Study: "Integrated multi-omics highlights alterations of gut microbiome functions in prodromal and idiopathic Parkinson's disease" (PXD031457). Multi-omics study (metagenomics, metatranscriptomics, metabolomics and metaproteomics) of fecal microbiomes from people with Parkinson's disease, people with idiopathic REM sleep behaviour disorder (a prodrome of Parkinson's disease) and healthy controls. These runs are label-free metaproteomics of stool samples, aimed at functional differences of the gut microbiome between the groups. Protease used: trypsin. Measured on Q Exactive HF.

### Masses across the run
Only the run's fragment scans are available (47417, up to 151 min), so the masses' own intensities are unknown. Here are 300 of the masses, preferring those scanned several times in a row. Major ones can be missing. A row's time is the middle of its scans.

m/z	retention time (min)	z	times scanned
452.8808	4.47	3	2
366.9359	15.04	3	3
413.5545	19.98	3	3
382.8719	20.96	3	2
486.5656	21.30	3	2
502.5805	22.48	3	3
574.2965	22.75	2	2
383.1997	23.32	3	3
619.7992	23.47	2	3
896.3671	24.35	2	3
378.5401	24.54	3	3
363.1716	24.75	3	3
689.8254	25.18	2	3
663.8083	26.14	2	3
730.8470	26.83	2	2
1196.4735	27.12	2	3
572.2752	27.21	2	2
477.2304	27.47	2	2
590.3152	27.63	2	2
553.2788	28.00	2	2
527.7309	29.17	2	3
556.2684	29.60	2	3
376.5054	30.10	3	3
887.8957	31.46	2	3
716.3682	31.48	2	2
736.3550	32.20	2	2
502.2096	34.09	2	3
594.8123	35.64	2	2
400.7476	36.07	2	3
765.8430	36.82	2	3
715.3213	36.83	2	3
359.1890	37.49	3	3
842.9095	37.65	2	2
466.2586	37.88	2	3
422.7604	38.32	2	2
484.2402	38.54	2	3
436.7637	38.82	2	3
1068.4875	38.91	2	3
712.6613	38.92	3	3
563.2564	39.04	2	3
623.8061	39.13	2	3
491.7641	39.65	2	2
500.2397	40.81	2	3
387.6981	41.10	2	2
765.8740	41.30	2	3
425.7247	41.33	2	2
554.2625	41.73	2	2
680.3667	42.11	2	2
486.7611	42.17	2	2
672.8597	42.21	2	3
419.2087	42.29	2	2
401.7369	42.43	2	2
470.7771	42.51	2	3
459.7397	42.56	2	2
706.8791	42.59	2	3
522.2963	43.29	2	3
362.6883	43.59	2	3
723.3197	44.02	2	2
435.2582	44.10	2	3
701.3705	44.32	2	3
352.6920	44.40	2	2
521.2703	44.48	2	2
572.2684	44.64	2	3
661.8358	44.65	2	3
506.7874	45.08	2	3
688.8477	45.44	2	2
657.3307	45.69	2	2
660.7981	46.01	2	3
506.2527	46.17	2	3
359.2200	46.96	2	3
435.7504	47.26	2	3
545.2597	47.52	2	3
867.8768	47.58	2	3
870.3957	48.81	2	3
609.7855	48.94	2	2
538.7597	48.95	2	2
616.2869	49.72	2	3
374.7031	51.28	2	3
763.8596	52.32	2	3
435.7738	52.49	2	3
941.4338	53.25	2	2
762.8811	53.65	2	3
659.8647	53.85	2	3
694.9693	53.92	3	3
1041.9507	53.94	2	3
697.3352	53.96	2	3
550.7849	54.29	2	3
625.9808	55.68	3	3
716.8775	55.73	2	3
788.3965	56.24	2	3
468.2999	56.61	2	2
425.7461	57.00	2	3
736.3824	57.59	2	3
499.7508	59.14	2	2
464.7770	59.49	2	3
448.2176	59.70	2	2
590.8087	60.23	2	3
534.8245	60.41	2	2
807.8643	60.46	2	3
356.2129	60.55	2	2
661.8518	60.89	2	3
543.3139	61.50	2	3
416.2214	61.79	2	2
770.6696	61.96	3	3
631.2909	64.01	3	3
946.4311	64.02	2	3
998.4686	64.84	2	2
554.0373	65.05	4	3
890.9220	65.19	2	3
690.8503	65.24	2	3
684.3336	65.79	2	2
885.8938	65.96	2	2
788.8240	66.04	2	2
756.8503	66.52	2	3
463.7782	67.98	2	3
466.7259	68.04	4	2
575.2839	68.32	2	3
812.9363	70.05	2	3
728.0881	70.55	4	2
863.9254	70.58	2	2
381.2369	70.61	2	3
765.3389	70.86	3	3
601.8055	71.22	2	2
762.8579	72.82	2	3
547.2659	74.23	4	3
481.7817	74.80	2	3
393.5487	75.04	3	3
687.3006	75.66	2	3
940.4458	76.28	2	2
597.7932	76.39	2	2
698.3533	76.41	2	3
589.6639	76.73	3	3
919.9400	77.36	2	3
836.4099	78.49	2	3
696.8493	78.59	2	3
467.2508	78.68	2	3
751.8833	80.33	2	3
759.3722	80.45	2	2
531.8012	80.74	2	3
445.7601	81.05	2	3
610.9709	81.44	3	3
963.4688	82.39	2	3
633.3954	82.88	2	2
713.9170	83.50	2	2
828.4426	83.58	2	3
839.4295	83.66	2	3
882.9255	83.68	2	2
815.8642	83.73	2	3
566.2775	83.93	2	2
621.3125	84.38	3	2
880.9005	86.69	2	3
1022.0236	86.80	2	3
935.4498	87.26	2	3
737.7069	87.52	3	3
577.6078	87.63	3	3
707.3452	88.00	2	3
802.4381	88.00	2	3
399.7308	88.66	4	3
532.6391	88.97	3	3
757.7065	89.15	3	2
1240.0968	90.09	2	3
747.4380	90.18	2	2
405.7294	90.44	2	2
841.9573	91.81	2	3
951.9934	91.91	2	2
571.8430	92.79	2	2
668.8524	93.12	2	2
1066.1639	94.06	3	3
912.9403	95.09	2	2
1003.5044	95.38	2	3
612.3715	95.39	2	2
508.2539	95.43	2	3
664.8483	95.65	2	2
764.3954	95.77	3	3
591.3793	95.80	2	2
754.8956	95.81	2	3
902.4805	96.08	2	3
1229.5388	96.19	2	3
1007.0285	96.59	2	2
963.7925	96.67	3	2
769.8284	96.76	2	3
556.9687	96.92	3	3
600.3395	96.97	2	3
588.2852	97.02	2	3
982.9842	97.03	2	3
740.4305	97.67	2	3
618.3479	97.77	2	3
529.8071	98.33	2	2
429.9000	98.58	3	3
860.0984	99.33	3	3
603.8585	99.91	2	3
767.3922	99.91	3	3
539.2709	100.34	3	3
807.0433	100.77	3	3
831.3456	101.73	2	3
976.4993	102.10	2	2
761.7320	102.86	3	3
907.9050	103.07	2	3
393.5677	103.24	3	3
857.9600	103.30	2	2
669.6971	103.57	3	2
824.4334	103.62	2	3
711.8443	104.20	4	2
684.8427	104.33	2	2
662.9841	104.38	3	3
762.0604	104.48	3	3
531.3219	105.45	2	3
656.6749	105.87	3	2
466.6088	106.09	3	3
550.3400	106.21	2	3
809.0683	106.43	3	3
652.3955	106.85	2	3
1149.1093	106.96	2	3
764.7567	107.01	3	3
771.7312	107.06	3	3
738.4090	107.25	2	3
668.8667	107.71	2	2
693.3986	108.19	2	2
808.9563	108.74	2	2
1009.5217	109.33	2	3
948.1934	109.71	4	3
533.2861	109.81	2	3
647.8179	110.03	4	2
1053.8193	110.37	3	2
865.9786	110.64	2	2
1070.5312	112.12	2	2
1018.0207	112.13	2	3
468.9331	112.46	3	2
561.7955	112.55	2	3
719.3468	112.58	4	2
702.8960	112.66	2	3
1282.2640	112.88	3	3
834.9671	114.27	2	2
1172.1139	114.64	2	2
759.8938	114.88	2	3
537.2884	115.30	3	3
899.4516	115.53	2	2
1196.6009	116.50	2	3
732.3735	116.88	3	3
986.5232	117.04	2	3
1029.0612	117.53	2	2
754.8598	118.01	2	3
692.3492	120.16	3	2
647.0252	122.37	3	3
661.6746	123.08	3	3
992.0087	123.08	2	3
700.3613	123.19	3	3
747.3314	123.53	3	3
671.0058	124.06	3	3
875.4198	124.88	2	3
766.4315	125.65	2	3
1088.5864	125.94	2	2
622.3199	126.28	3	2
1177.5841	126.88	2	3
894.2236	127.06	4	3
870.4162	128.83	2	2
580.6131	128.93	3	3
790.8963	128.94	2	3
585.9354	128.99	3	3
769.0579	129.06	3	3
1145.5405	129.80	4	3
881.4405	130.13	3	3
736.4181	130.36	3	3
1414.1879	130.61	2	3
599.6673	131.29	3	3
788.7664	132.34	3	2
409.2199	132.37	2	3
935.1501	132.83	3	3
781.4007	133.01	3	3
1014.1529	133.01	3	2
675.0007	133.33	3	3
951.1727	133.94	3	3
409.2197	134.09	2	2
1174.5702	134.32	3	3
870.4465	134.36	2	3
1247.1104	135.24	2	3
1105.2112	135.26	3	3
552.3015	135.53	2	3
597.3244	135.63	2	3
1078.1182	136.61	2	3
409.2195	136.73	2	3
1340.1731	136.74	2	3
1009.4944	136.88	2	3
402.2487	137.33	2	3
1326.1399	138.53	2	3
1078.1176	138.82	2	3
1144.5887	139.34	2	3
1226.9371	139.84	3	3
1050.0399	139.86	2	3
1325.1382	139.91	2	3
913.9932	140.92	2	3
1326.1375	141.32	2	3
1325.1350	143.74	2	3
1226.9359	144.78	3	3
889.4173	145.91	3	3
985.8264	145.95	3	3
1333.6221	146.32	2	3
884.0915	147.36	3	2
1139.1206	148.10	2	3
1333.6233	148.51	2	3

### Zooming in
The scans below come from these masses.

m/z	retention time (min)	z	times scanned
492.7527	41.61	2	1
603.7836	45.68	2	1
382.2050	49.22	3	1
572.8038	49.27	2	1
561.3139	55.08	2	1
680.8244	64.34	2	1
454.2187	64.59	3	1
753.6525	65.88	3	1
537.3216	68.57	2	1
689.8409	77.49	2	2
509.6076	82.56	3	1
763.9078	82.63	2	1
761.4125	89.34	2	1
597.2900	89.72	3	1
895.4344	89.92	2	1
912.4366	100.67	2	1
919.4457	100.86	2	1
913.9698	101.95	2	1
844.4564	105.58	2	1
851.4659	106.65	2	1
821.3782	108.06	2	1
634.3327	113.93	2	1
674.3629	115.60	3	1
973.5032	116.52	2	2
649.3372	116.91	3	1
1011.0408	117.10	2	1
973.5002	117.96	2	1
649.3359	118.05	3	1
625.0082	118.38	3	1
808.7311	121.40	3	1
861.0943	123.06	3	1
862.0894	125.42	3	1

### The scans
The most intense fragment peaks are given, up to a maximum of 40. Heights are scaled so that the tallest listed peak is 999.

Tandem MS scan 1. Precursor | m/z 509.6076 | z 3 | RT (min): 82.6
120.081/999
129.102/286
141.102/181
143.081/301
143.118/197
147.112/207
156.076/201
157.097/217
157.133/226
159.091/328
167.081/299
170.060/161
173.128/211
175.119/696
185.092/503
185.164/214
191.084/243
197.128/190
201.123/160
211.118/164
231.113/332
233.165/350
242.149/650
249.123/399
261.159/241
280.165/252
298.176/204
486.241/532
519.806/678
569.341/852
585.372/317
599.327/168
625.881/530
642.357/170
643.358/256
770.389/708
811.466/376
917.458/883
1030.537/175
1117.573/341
Interpreted peaks:
175.119	y(1)
486.241	y(4)
599.327	y(5)
770.389	y(7)
917.458	y(8)
1030.537	y(9)
1117.573	y(10)
242.149	b(3)
280.165	int. PSI-H2O
298.176	int. PSI
120.081	immonium F
Top hit: GAIAPSIFGNISSHR, firm

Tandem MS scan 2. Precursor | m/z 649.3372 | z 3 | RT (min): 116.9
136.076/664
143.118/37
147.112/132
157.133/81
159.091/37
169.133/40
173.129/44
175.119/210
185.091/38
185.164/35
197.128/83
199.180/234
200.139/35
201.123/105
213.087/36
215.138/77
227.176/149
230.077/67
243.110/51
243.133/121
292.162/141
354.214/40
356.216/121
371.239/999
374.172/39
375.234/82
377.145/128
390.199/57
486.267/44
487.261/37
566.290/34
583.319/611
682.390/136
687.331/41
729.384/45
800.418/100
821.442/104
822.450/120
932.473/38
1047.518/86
Interpreted peaks:
175.119	y(1)
371.239	y(3)
486.267	y(4)
583.319	y(5)
292.162	y(5)++
682.390	y(6)
932.473	y(8)
1047.518	y(9)
227.176	b(2)
356.216	b(3)
729.384	b(6)
800.418	b(7)
354.214	y(3)-NH3
566.290	y(5)-NH3
199.180	a(2)
169.133	int. VP-CO
185.091	int. PD-CO
197.128	int. VP
213.087	int. PD
215.138	int. IE-CO
243.133	int. IE
374.172	int. ELM
487.261	int. IELM
136.076	immonium Y
Top hit: IIELMEAVDSYVPDPVR, firm

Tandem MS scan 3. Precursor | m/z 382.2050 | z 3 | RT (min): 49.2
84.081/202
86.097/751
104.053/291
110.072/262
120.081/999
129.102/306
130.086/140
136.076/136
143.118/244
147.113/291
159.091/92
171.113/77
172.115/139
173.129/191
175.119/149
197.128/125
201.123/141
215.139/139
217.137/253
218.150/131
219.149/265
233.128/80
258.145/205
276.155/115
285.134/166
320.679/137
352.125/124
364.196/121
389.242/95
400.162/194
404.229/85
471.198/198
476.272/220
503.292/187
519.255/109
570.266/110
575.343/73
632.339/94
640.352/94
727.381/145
Interpreted peaks:
147.113	y(1)
276.155	y(2)
389.242	y(3)
476.272	y(4)
575.343	y(5)
285.134	b(2)
400.162	b(3)
471.198	b(4)
570.266	b(5)
129.102	y(1)-H2O
130.086	y(1)-NH3
258.145	y(2)-H2O
143.118	int. AV-CO
171.113	int. AV
173.129	int. SL-CO
201.123	int. SL
84.081	immonium K-NH3
86.097	immonium L/I
110.072	immonium H
120.081	immonium F
Top hit: FHDAVVSLEK, firm

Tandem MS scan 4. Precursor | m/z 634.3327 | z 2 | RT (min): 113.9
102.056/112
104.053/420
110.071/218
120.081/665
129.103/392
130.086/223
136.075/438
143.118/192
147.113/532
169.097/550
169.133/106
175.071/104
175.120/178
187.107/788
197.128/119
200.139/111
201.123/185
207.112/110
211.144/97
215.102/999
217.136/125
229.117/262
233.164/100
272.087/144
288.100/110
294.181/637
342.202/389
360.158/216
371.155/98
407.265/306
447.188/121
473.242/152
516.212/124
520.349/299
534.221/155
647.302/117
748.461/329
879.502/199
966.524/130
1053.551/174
Interpreted peaks:
147.113	y(1)
294.181	y(2)
407.265	y(3)
520.349	y(4)
748.461	y(6)
879.502	y(7)
966.524	y(8)
215.102	b(2)
129.103	y(1)-H2O
130.086	y(1)-NH3
371.155	b(4)-H2O
187.107	a(2)
175.071	int. SS
201.123	int. ID-CO
229.117	int. ID
342.202	int. IDL
360.158	int. MID
447.188	int. SMID
473.242	int. MIDL
104.053	immonium M
120.081	immonium F
Top hit: VDSSMIDLLFK, firm

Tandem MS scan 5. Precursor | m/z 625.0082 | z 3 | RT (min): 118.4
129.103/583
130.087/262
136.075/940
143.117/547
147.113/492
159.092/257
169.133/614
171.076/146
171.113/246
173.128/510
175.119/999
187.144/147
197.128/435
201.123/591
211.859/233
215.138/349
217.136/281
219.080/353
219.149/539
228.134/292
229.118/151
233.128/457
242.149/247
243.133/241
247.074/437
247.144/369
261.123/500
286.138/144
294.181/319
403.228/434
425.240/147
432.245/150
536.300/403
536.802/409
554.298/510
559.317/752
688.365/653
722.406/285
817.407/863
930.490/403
Interpreted peaks:
175.119	y(1)
403.228	y(3)
559.317	y(5)
688.365	y(6)
817.407	y(7)
930.490	y(8)
247.144	b(2)
219.149	a(2)
228.134	int. IGG
242.149	int. GIA
286.138	int. DGL
Top hit: VFIGGIADGLLEEGVLDR, good

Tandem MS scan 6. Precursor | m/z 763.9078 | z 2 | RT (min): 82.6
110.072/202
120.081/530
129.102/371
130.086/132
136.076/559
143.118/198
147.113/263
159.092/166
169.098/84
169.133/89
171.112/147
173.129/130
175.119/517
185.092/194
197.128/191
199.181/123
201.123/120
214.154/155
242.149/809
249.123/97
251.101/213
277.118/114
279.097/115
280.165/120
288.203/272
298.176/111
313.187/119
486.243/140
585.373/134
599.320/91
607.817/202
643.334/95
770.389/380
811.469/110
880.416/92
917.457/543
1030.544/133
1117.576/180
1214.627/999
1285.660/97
The same neutral mass as scan 1, at another charge and at about the same time. Recurring here: scan 1's b(3), y(1), y(4), y(5), y(7), y(8), y(9) and y(10).
Interpreted peaks:
175.119	y(1)
486.243	y(4)
599.320	y(5)
770.389	y(7)
917.457	y(8)
1030.544	y(9)
1117.576	y(10)
1214.627	y(11)
607.817	y(11)++
1285.660	y(12)
643.334	y(12)++
242.149	b(3)
313.187	b(4)
214.154	a(3)
169.098	int. AP
173.129	int. SI-CO
185.092	int. PS
201.123	int. SI
280.165	int. PSI-H2O
298.176	int. PSI
110.072	immonium H
120.081	immonium F
Top hit: GAIAPSIFGNISSHR, firm

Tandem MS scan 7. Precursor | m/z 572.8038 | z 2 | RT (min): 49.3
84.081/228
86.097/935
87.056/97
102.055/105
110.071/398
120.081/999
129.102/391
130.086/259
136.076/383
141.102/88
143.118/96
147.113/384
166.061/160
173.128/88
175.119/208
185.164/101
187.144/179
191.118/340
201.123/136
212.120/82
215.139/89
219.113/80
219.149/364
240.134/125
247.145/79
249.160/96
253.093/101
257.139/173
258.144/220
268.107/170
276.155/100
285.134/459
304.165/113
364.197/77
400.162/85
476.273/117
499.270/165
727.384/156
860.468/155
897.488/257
Same neutral mass as scan 3, in a different charge state and at about the same time. Recurring here: that scan's b(2), b(3), y(1), y(2) and y(4).
Interpreted peaks:
147.113	y(1)
276.155	y(2)
476.273	y(4)
860.468	y(8)
499.270	y(9)++
285.134	b(2)
400.162	b(3)
129.102	y(1)-H2O
130.086	y(1)-NH3
258.144	y(2)-H2O
257.139	a(2)
173.128	int. SL-CO
201.123	int. SL
253.093	int. HD
84.081	immonium K-NH3
86.097	immonium L/I
102.055	immonium E
110.071	immonium H
120.081	immonium F
Top hit: FHDAVVSLEK, firm

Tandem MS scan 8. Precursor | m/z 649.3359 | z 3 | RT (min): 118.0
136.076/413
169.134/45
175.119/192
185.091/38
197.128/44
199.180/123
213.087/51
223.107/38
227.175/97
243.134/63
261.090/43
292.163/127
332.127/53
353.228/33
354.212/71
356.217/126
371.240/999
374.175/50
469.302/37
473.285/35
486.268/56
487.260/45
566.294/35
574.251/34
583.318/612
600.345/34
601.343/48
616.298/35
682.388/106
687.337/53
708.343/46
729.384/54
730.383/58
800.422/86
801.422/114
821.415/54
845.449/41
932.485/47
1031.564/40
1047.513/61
The same precursor as scan 2. The peaks in common include that scan's y(1), y(3), y(4), y(5), y(5)++, y(6), y(8) and y(9).
Interpreted peaks:
175.119	y(1)
371.240	y(3)
486.268	y(4)
583.318	y(5)
292.163	y(5)++
682.388	y(6)
845.449	y(7)
932.485	y(8)
1047.513	y(9)
227.175	b(2)
356.217	b(3)
469.302	b(4)
600.345	b(5)
729.384	b(6)
800.422	b(7)
353.228	y(3)-H2O
354.212	y(3)-NH3
566.294	y(5)-NH3
199.180	a(2)
169.134	int. VP-CO
185.091	int. PD-CO
197.128	int. VP
213.087	int. PD
243.134	int. IE
261.090	int. ME
332.127	int. MEA
374.175	int. ELM
487.260	int. IELM
136.076	immonium Y
Top hit: IIELMEAVDSYVPDPVR, firm

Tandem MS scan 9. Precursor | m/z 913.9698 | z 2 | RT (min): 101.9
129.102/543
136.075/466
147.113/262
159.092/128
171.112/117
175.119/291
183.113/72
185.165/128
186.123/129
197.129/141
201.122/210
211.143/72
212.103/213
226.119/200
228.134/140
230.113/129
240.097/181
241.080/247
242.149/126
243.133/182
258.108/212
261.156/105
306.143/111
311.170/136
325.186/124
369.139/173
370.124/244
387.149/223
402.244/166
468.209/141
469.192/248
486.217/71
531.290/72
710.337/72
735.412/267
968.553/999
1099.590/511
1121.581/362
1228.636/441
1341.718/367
Interpreted peaks:
175.119	y(1)
402.244	y(3)
531.290	y(4)
968.553	y(8)
1099.590	y(9)
1228.636	y(10)
1341.718	y(11)
258.108	b(2)
387.149	b(3)
486.217	b(4)
240.097	b(2)-H2O
241.080	b(2)-NH3
369.139	b(3)-H2O
370.124	b(3)-NH3
468.209	b(4)-H2O
469.192	b(4)-NH3
710.337	b(6)-H2O
230.113	a(2)
212.103	int. PN
228.134	int. NL
243.133	int. LE
325.186	int. PNL
Top hit: QEEVLEMPNLIEVQR, firm

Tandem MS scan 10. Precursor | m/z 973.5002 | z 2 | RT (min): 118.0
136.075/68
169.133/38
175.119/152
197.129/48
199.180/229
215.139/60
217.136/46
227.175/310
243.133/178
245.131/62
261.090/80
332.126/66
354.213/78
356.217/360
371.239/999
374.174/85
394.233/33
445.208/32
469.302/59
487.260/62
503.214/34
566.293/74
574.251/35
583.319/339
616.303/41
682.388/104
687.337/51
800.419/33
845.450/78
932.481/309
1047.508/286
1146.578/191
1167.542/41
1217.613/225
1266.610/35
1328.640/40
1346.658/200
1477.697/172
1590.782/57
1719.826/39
Same neutral mass as scan 8, in a different charge state and at about the same time. Shared peaks include scan 8's b(7), y(1), y(3), y(5), y(6), y(7), y(8) and y(9).
Interpreted peaks:
175.119	y(1)
371.239	y(3)
583.319	y(5)
682.388	y(6)
845.450	y(7)
932.481	y(8)
1047.508	y(9)
1146.578	y(10)
1217.613	y(11)
1346.658	y(12)
1477.697	y(13)
1590.782	y(14)
1719.826	y(15)
227.175	b(2)
356.217	b(3)
469.302	b(4)
800.419	b(7)
354.213	y(3)-NH3
566.293	y(5)-NH3
1328.640	y(12)-H2O
199.180	a(2)
169.133	int. VP-CO
197.129	int. VP
215.139	int. IE-CO
217.136	int. LM-CO
243.133	int. IE
245.131	int. LM
261.090	int. ME
332.126	int. MEA
374.174	int. ELM
445.208	int. LMEA
487.260	int. IELM
503.214	int. ELME
136.075	immonium Y
Top hit: IIELMEAVDSYVPDPVR, firm

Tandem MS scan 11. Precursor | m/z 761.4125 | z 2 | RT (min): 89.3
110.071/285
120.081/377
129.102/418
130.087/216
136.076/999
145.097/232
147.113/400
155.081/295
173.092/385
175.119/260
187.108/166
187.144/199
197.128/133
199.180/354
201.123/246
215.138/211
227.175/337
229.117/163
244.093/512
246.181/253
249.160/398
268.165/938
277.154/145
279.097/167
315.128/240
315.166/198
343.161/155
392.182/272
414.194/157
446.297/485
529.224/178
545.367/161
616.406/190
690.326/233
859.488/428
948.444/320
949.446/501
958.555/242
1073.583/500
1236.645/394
Interpreted peaks:
147.113	y(1)
246.181	y(2)
446.297	y(4)
545.367	y(5)
616.406	y(6)
859.488	y(8)
958.555	y(9)
1073.583	y(10)
1236.645	y(11)
173.092	b(2)
129.102	y(1)-H2O
130.087	y(1)-NH3
155.081	b(2)-H2O
268.165	b(3)-H2O
145.097	a(2)
187.108	int. VS
187.144	int. TL-CO
197.128	int. TL-H2O
201.123	int. SI
215.138	int. TL
244.093	int. NE
249.160	int. LY-CO
277.154	int. LY
279.097	int. YD
315.128	int. NEA
343.161	int. VNE
392.182	int. LYD
136.076	immonium Y
Top hit: ATLYDVNEAVSIVK, firm

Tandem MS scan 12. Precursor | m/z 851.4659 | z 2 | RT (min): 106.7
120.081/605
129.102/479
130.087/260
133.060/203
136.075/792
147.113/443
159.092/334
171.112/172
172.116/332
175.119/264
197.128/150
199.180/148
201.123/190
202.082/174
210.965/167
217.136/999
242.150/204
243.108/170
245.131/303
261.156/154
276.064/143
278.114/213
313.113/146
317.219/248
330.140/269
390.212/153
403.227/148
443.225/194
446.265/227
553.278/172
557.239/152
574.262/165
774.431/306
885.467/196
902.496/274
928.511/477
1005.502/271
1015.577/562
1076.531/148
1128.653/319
Interpreted peaks: -
Top hit: no peptide assigned

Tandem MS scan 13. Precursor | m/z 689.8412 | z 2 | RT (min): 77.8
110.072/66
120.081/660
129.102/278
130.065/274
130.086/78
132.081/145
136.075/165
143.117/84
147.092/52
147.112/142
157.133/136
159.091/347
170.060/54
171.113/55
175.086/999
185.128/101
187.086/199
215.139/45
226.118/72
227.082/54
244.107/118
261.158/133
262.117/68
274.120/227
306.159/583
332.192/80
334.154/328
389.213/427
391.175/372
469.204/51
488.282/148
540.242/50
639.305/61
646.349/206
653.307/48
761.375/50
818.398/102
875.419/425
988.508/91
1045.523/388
Interpreted peaks:
147.112	y(1)
261.158	y(2)
332.192	y(3)
389.213	y(4)
488.282	y(5)
646.349	y(7)
761.375	y(8)
818.398	y(9)
875.419	y(10)
988.508	y(11)
1045.523	y(12)
334.154	b(2)
391.175	b(3)
129.102	y(1)-H2O
130.086	y(1)-NH3
306.159	a(2)
143.117	int. GL-CO
171.113	int. GL
244.107	int. WG
120.081	immonium F
159.091	immonium W
Top hit: FWGLGGDGTVGANK, firm

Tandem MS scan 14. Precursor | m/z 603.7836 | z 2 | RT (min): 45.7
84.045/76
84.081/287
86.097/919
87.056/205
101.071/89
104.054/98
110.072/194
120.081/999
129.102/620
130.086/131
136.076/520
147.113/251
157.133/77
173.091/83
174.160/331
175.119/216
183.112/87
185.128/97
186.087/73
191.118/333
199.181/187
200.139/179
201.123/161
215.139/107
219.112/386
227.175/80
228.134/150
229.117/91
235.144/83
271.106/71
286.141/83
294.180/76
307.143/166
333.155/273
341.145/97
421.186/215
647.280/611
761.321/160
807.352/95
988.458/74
Interpreted peaks:
147.113	y(1)
307.143	y(2)
421.186	y(3)
647.280	y(5)
761.321	y(6)
988.458	y(8)
219.112	b(2)
333.155	b(3)
129.102	y(1)-H2O
130.086	y(1)-NH3
191.118	a(2)
186.087	int. AN
200.139	int. NL-CO
228.134	int. NL
341.145	int. NPE
84.045	immonium E-H2O
84.081	immonium K-NH3
86.097	immonium L/I
87.056	immonium N
120.081	immonium F
Top hit: FANLNPENC[+57.0215]K, firm

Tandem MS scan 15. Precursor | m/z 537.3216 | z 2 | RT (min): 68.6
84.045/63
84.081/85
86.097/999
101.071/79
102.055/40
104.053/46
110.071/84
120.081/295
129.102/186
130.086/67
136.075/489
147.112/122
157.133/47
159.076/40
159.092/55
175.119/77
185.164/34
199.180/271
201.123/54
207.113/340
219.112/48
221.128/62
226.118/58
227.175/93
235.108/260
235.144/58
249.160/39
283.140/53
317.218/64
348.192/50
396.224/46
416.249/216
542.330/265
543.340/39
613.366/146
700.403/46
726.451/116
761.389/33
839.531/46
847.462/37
Interpreted peaks:
147.112	y(1)
317.218	y(3)
542.330	y(5)
613.366	y(6)
726.451	y(7)
839.531	y(8)
235.108	b(2)
348.192	b(3)
129.102	y(1)-H2O
130.086	y(1)-NH3
207.113	a(2)
199.180	int. IL-CO
226.118	int. PQ
227.175	int. IL
283.140	int. PQG
396.224	int. PQGL
84.045	immonium Q-NH3
84.081	immonium K-NH3
86.097	immonium L/I
101.071	immonium Q
136.075	immonium Y
Top hit: AYILAPQGLK, firm

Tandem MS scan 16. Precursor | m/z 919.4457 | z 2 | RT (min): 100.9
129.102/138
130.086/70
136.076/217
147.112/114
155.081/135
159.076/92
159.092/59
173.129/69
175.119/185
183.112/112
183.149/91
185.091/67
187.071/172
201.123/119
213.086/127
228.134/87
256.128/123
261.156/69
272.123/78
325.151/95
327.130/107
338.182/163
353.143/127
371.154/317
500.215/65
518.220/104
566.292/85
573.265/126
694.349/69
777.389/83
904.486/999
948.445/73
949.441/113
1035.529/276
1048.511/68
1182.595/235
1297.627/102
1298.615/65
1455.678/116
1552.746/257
Interpreted peaks: -
Top hit: not identified

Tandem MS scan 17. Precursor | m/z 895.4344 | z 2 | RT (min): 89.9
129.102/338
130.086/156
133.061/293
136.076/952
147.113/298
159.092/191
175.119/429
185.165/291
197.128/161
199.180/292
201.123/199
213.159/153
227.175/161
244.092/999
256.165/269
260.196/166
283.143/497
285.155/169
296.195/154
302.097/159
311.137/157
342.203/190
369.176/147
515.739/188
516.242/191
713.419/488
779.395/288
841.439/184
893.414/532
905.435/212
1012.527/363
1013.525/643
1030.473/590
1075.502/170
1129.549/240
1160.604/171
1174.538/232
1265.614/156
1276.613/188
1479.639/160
Interpreted peaks:
175.119	y(1)
893.414	y(7)
1030.473	y(8)
515.739	y(8)++
1129.549	y(9)
1276.613	y(10)
213.159	b(2)
185.165	a(2)
302.097	int. DDA
136.076	immonium Y
516.242	y(8)++ M+1
Top hit: IVDDAFVHGYSYFTR, good

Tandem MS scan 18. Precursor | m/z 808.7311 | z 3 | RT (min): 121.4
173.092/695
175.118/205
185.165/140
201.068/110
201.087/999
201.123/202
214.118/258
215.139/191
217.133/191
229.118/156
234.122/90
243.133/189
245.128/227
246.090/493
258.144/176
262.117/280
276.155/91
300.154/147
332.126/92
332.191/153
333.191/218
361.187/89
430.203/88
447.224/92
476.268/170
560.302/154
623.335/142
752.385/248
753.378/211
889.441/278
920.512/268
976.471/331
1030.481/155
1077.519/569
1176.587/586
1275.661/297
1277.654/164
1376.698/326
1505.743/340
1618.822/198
Interpreted peaks:
276.155	y(2)
476.268	y(4)
623.335	y(5)
752.385	y(6)
889.441	y(7)
976.471	y(8)
1077.519	y(9)
1176.587	y(10)
1275.661	y(11)
1376.698	y(12)
1505.743	y(13)
753.378	y(13)++
1618.822	y(14)
201.087	b(2)
332.126	b(3)
258.144	y(2)-H2O
1030.481	b(10)-H2O
173.092	a(2)
201.123	int. TV
214.118	int. GGV
215.139	int. IE-CO
234.122	int. NF-CO
243.133	int. IE
246.090	int. MN
262.117	int. NF
361.187	int. FGGV
Top hit: AEMNFGGVIETVVTSHEFSLEK, firm

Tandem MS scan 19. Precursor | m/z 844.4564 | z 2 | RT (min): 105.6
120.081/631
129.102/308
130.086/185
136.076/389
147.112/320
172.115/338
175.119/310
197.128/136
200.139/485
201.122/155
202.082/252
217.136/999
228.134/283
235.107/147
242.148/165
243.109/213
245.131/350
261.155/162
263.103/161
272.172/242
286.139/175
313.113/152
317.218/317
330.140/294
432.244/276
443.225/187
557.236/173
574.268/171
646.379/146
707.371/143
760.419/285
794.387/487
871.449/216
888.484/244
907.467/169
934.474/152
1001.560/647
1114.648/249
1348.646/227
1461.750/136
Interpreted peaks:
147.112	y(1)
317.218	y(3)
432.244	y(4)
646.379	y(6)
760.419	y(7)
888.484	y(8)
1001.560	y(9)
1114.648	y(10)
245.131	b(2)
574.268	b(5)
129.102	y(1)-H2O
130.086	y(1)-NH3
871.449	y(8)-NH3
557.236	b(5)-NH3
217.136	a(2)
201.122	int. IS
202.082	int. SN
242.148	int. QI
243.109	int. NQ
286.139	int. IDG
330.140	int. SNQ
443.225	int. ISNQ
Top hit: MISNQILQNTIDGLK, firm

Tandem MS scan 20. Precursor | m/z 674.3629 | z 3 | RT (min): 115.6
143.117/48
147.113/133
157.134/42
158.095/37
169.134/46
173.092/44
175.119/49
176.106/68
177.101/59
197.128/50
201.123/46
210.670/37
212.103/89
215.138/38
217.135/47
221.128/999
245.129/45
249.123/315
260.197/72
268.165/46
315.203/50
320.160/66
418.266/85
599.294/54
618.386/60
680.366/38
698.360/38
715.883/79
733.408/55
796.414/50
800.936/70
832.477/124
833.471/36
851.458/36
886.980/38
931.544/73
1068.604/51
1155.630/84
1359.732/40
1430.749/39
Interpreted peaks:
147.113	y(1)
260.197	y(2)
418.266	y(4)
618.386	y(6)
733.408	y(7)
832.477	y(8)
931.544	y(9)
1068.604	y(10)
1155.630	y(11)
1359.732	y(13)
680.366	y(13)++
715.883	y(14)++
800.936	y(16)++
851.458	y(17)++
886.980	y(18)++
249.123	b(2)
320.160	b(3)
201.123	y(4)-NH3++
221.128	a(2)
173.092	int. AT
Top hit: TFATGIAGFSHVVDSISAIK, firm

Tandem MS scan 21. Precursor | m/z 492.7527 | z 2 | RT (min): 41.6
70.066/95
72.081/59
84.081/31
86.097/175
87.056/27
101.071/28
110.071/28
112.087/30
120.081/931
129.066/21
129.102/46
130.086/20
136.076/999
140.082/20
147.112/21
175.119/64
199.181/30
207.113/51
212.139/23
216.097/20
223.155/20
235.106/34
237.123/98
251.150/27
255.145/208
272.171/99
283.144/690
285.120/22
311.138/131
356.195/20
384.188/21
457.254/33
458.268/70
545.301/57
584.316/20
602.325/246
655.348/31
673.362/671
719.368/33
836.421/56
Interpreted peaks:
175.119	y(1)
272.171	y(2)
458.268	y(4)
545.301	y(5)
602.325	y(6)
673.362	y(7)
836.421	y(8)
311.138	b(2)
255.145	y(2)-NH3
584.316	y(6)-H2O
655.348	y(7)-H2O
283.144	a(2)
101.071	int. AG-CO
129.066	int. AG
207.113	int. YA-CO
216.097	int. AGS
235.106	int. YA
70.066	immonium P
72.081	immonium V
112.087	immonium R-NH3
120.081	immonium F
136.076	immonium Y
Top hit: FYAGSSVPR selected as M+1, firm

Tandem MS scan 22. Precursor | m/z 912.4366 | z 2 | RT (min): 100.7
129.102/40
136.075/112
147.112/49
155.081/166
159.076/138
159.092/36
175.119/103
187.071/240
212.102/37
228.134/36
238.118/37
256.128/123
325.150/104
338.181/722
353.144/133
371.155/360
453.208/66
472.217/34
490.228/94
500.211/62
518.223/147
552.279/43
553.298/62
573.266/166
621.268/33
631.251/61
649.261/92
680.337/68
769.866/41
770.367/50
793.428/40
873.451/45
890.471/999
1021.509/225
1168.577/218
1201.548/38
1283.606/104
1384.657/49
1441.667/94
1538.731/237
Interpreted peaks:
175.119	y(1)
338.181	y(2)
453.208	y(3)
552.279	y(4)
680.337	y(5)
890.471	y(7)
1021.509	y(8)
1168.577	y(9)
1283.606	y(10)
1384.657	y(11)
1441.667	y(12)
1538.731	y(13)
769.866	y(13)++
187.071	b(2)
873.451	y(7)-NH3
159.076	a(2)
155.081	int. PG
228.134	int. QV
238.118	int. PGT-H2O
256.128	int. PGT
371.155	int. PGTD
518.223	int. PGTDF
553.298	int. PLQVD
649.261	int. PGTDFM
136.075	immonium Y
770.367	y(13)++ M+1
Top hit: DAVPGTDFMPLQVDYR, firm

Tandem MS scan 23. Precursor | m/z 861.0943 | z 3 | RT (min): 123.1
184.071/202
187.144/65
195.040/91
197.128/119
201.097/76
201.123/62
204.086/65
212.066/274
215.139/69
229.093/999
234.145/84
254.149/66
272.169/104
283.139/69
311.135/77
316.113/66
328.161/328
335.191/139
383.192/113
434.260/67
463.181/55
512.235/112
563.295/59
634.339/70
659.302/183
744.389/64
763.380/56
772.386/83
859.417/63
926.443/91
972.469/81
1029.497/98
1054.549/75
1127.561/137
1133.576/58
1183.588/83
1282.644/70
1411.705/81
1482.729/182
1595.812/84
Interpreted peaks:
234.145	y(2)
335.191	y(3)
434.260	y(4)
563.295	y(5)
634.339	y(6)
763.380	y(7)
926.443	y(8)
1054.549	y(9)
1183.588	y(10)
1282.644	y(11)
1411.705	y(12)
1482.729	y(13)
1595.812	y(14)
1029.497	y(18)++
1127.561	y(20)++
229.093	b(2)
328.161	b(3)
212.066	b(2)-NH3
311.135	b(3)-NH3
201.097	a(2)
197.128	int. VP
201.123	int. VT
254.149	int. PVG
316.113	int. GEE
383.192	int. PVGE
463.181	int. GEEF
512.235	int. PVGEE
659.302	int. PVGEEF
Top hit: NNVPVGEEFIAEVEKYEAEVTSK, firm

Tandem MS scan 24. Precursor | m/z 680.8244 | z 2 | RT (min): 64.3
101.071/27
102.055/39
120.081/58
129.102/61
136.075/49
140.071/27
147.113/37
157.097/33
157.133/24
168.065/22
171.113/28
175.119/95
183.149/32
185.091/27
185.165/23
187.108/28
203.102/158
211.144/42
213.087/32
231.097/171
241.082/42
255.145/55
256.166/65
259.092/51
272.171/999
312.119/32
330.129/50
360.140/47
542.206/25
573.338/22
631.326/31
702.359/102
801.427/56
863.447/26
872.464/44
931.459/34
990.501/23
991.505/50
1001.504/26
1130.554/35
Interpreted peaks:
175.119	y(1)
272.171	y(2)
631.326	y(5)
702.359	y(6)
801.427	y(7)
872.464	y(8)
1001.504	y(9)
1130.554	y(10)
231.097	b(2)
360.140	b(3)
255.145	y(2)-NH3
213.087	b(2)-H2O
542.206	b(5)-H2O
203.102	a(2)
171.113	int. AV
241.082	int. EE-H2O
259.092	int. EE
312.119	int. EEA-H2O
330.129	int. EEA
102.055	immonium E
Top hit: TEEEAVAMIDPR, firm

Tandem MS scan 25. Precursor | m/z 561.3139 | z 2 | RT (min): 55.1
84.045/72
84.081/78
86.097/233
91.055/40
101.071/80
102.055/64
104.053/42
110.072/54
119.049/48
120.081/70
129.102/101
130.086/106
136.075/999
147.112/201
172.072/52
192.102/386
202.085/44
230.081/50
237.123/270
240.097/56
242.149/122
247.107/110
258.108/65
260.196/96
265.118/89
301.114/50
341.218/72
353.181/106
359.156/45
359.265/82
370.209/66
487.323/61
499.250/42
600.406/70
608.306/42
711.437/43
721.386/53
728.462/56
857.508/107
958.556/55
Interpreted peaks:
147.112	y(1)
260.196	y(2)
359.265	y(3)
487.323	y(4)
600.406	y(5)
728.462	y(6)
857.508	y(7)
958.556	y(8)
265.118	b(2)
129.102	y(1)-H2O
130.086	y(1)-NH3
711.437	y(6)-NH3
247.107	b(2)-H2O
237.123	a(2)
242.149	int. QL
258.108	int. Q[+0.9840]Q
341.218	int. LQV
359.156	int. TQ[+0.9840]Q
370.209	int. QLQ
499.250	int. Q[+0.9840]QLQ
84.045	immonium Q-NH3
84.081	immonium K-NH3
86.097	immonium L/I
101.071	immonium Q
136.075	immonium Y
Top hit: YTQ[+0.9840]QLQVIK, firm

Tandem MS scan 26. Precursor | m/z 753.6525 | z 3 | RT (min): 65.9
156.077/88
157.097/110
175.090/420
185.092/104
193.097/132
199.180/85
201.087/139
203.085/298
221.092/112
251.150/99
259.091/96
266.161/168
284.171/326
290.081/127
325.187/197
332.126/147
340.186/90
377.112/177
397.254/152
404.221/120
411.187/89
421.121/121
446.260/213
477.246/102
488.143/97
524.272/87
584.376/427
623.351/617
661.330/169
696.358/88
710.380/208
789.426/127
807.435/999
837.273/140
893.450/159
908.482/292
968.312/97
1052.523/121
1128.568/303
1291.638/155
Interpreted peaks:
284.171	y(2)
397.254	y(3)
623.351	y(5)
710.380	y(6)
807.435	y(7)
404.221	y(7)++
908.482	y(8)
1128.568	y(10)
1291.638	y(11)
203.085	b(2)
332.126	b(3)
837.273	b(7)
968.312	b(8)
266.161	y(2)-H2O
789.426	y(7)-H2O
175.090	a(2)
157.097	int. PS-CO
185.092	int. PS
193.097	int. YG-CO
201.087	int. AE
221.092	int. YG
251.150	int. LH
259.091	int. EE
290.081	int. C[+57.0215]E
340.186	int. PEL
377.112	int. ESC[+57.0215]
411.187	int. PSPE
421.121	int. C[+57.0215]EM
477.246	int. PELH
524.272	int. PSPEL
661.330	int. PSPELH
Top hit: MAEESC[+57.0215]EMYGYTPSPELHK, firm

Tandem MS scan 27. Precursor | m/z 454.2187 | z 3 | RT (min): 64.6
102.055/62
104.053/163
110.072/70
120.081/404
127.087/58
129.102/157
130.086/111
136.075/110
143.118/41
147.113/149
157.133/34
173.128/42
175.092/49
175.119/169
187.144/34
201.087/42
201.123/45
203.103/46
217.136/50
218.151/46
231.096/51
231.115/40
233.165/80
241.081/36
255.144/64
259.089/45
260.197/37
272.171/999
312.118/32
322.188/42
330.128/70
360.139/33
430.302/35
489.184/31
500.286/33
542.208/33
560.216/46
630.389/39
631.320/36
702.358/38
The same neutral mass as scan 24, in a different charge state and at about the same time. Recurring here: that scan's b(2), b(3), y(1), y(2), y(5) and y(6).
Interpreted peaks:
175.119	y(1)
272.171	y(2)
500.286	y(4)
631.320	y(5)
702.358	y(6)
231.096	b(2)
360.139	b(3)
489.184	b(4)
560.216	b(5)
255.144	y(2)-NH3
542.208	b(5)-H2O
203.103	a(2)
201.087	int. EA
312.118	int. EEA-H2O
330.128	int. EEA
102.055	immonium E
104.053	immonium M
Top hit: TEEEAVAMIDPR, firm

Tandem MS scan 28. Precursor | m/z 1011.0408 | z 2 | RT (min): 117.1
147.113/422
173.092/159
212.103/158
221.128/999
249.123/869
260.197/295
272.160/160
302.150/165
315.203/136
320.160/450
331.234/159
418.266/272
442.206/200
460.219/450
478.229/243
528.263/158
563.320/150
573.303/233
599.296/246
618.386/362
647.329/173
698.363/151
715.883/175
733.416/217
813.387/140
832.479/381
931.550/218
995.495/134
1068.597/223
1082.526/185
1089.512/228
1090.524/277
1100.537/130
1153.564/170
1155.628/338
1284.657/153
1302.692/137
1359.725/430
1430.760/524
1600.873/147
Same neutral mass as scan 20, at another charge, but 2 min later. The peaks in common include that scan's y(6), y(7), y(8), y(9), y(10), y(11), y(13) and y(14)++.
Interpreted peaks:
147.113	y(1)
260.197	y(2)
331.234	y(3)
418.266	y(4)
618.386	y(6)
733.416	y(7)
832.479	y(8)
931.550	y(9)
1068.597	y(10)
1155.628	y(11)
1302.692	y(12)
1359.725	y(13)
1430.760	y(14)
715.883	y(14)++
1600.873	y(16)
249.123	b(2)
320.160	b(3)
478.229	b(5)
1090.524	b(11)
302.150	b(3)-H2O
460.219	b(5)-H2O
573.303	b(6)-H2O
221.128	a(2)
173.092	int. AT
272.160	int. TGI
Top hit: TFATGIAGFSHVVDSISAIK, firm

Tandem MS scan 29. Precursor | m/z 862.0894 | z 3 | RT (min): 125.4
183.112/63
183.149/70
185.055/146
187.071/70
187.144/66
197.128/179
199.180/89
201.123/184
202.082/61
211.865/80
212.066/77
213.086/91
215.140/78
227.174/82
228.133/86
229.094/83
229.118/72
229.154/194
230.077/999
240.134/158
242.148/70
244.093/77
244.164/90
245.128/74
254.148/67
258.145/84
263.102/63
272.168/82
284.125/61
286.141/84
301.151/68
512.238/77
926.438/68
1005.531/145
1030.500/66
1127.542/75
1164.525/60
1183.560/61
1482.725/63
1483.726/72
Interpreted peaks:
926.438	y(8)
1482.725	y(13)
1127.542	y(20)++
230.077	b(2)
212.066	b(2)-H2O
202.082	a(2)
301.151	a(3)
254.148	int. PVG
286.141	int. VGE
512.238	int. PVGEE
1483.726	y(13) M+1
Top hit: NN[+0.9840]VPVGEEFIAEVEKYEAEVTSK selected as M+2, tentative; else N[+0.9840]NVPVGEEFIAEVEKYEAEVTSK selected as M+2, speculative

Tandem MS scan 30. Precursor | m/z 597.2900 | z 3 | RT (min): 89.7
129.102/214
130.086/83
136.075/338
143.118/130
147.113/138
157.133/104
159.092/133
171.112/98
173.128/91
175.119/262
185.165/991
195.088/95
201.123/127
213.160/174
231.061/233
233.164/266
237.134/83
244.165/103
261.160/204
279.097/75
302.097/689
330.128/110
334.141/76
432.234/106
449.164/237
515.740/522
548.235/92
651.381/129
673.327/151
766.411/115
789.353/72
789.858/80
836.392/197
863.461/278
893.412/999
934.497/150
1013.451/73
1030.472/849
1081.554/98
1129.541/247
The same neutral mass as scan 17, at another charge and at about the same time. Recurring here: scan 17's b(2), y(1), y(7), y(8), y(8)++ and y(9).
Interpreted peaks:
175.119	y(1)
673.327	y(5)
836.392	y(6)
893.412	y(7)
1030.472	y(8)
515.740	y(8)++
1129.541	y(9)
789.353	y(13)++
213.160	b(2)
1013.451	y(8)-NH3
185.165	a(2)
195.088	int. HG
231.061	int. DD
237.134	int. VH
302.097	int. DDA
330.128	int. VDD
334.141	int. DAF
449.164	int. DDAF
136.075	immonium Y
789.858	y(13)++ M+1
Top hit: IVDDAFVHGYSYFTR, firm

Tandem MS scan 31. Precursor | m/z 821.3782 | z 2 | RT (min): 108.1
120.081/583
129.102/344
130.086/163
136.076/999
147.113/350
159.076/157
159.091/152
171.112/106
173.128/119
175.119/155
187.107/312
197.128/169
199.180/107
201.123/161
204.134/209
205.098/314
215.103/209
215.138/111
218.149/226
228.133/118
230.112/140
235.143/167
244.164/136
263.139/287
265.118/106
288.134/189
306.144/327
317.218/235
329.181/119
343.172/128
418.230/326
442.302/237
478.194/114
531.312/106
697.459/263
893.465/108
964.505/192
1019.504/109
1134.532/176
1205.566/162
Interpreted peaks:
147.113	y(1)
218.149	y(2)
418.230	y(4)
531.312	y(5)
1019.504	y(9)
1134.532	y(10)
1205.566	y(11)
205.098	b(2)
306.144	b(3)
129.102	y(1)-H2O
130.086	y(1)-NH3
201.123	y(2)-NH3
329.181	y(3)-H2O
288.134	b(3)-H2O
120.081	immonium F
Top hit: FGTMADMDELIAEAK, firm

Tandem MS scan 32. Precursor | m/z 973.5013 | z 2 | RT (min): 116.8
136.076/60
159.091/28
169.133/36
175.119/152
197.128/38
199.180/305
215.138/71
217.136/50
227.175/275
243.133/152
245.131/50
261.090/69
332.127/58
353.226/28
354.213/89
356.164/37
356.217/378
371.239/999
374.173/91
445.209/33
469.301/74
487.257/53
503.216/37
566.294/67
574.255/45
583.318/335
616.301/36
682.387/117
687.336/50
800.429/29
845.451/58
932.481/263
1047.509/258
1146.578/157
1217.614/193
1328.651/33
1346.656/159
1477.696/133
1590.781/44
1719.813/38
The same neutral mass as scan 2, in a different charge state and at about the same time. Recurring here: that scan's b(3), b(7), y(1), y(3), y(5), y(6), y(8) and y(9).
Interpreted peaks:
175.119	y(1)
371.239	y(3)
583.318	y(5)
682.387	y(6)
845.451	y(7)
932.481	y(8)
1047.509	y(9)
1146.578	y(10)
1217.614	y(11)
1346.656	y(12)
1477.696	y(13)
1590.781	y(14)
1719.813	y(15)
227.175	b(2)
356.217	b(3)
469.301	b(4)
800.429	b(7)
353.226	y(3)-H2O
354.213	y(3)-NH3
566.294	y(5)-NH3
1328.651	y(12)-H2O
199.180	a(2)
169.133	int. VP-CO
197.128	int. VP
215.138	int. IE-CO
217.136	int. LM-CO
243.133	int. IE
245.131	int. LM
261.090	int. ME
332.127	int. MEA
356.164	int. ELM-H2O
374.173	int. ELM
445.209	int. LMEA
487.257	int. IELM
503.216	int. ELME
136.076	immonium Y
Top hit: IIELMEAVDSYVPDPVR, firm

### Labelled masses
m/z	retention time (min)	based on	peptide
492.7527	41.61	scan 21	FYAGSSVPR selected as M+1
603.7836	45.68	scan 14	FANLNPENC[+57.0215]K
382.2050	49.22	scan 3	FHDAVVSLEK
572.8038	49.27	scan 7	FHDAVVSLEK
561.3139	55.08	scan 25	YTQ[+0.9840]QLQVIK
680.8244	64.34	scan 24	TEEEAVAMIDPR
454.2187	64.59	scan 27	TEEEAVAMIDPR
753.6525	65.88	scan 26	MAEESC[+57.0215]EMYGYTPSPELHK
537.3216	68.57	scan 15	AYILAPQGLK
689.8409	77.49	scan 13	FWGLGGDGTVGANK
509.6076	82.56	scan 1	GAIAPSIFGNISSHR
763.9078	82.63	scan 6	GAIAPSIFGNISSHR
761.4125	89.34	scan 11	ATLYDVNEAVSIVK
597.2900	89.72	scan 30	IVDDAFVHGYSYFTR
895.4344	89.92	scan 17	IVDDAFVHGYSYFTR
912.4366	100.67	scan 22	DAVPGTDFMPLQVDYR
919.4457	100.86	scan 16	not assigned
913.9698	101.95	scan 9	QEEVLEMPNLIEVQR
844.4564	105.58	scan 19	MISNQILQNTIDGLK
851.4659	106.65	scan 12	not assigned
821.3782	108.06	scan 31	FGTMADMDELIAEAK
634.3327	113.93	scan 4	VDSSMIDLLFK
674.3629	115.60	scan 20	TFATGIAGFSHVVDSISAIK
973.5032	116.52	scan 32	IIELMEAVDSYVPDPVR
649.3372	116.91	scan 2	IIELMEAVDSYVPDPVR
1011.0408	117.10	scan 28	TFATGIAGFSHVVDSISAIK
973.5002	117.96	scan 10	IIELMEAVDSYVPDPVR
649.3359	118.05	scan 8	IIELMEAVDSYVPDPVR
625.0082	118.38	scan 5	VFIGGIADGLLEEGVLDR
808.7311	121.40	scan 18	AEMNFGGVIETVVTSHEFSLEK
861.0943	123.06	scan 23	NNVPVGEEFIAEVEKYEAEVTSK
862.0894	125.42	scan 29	NN[+0.9840]VPVGEEFIAEVEKYEAEVTSK selected as M+2 (only a guess)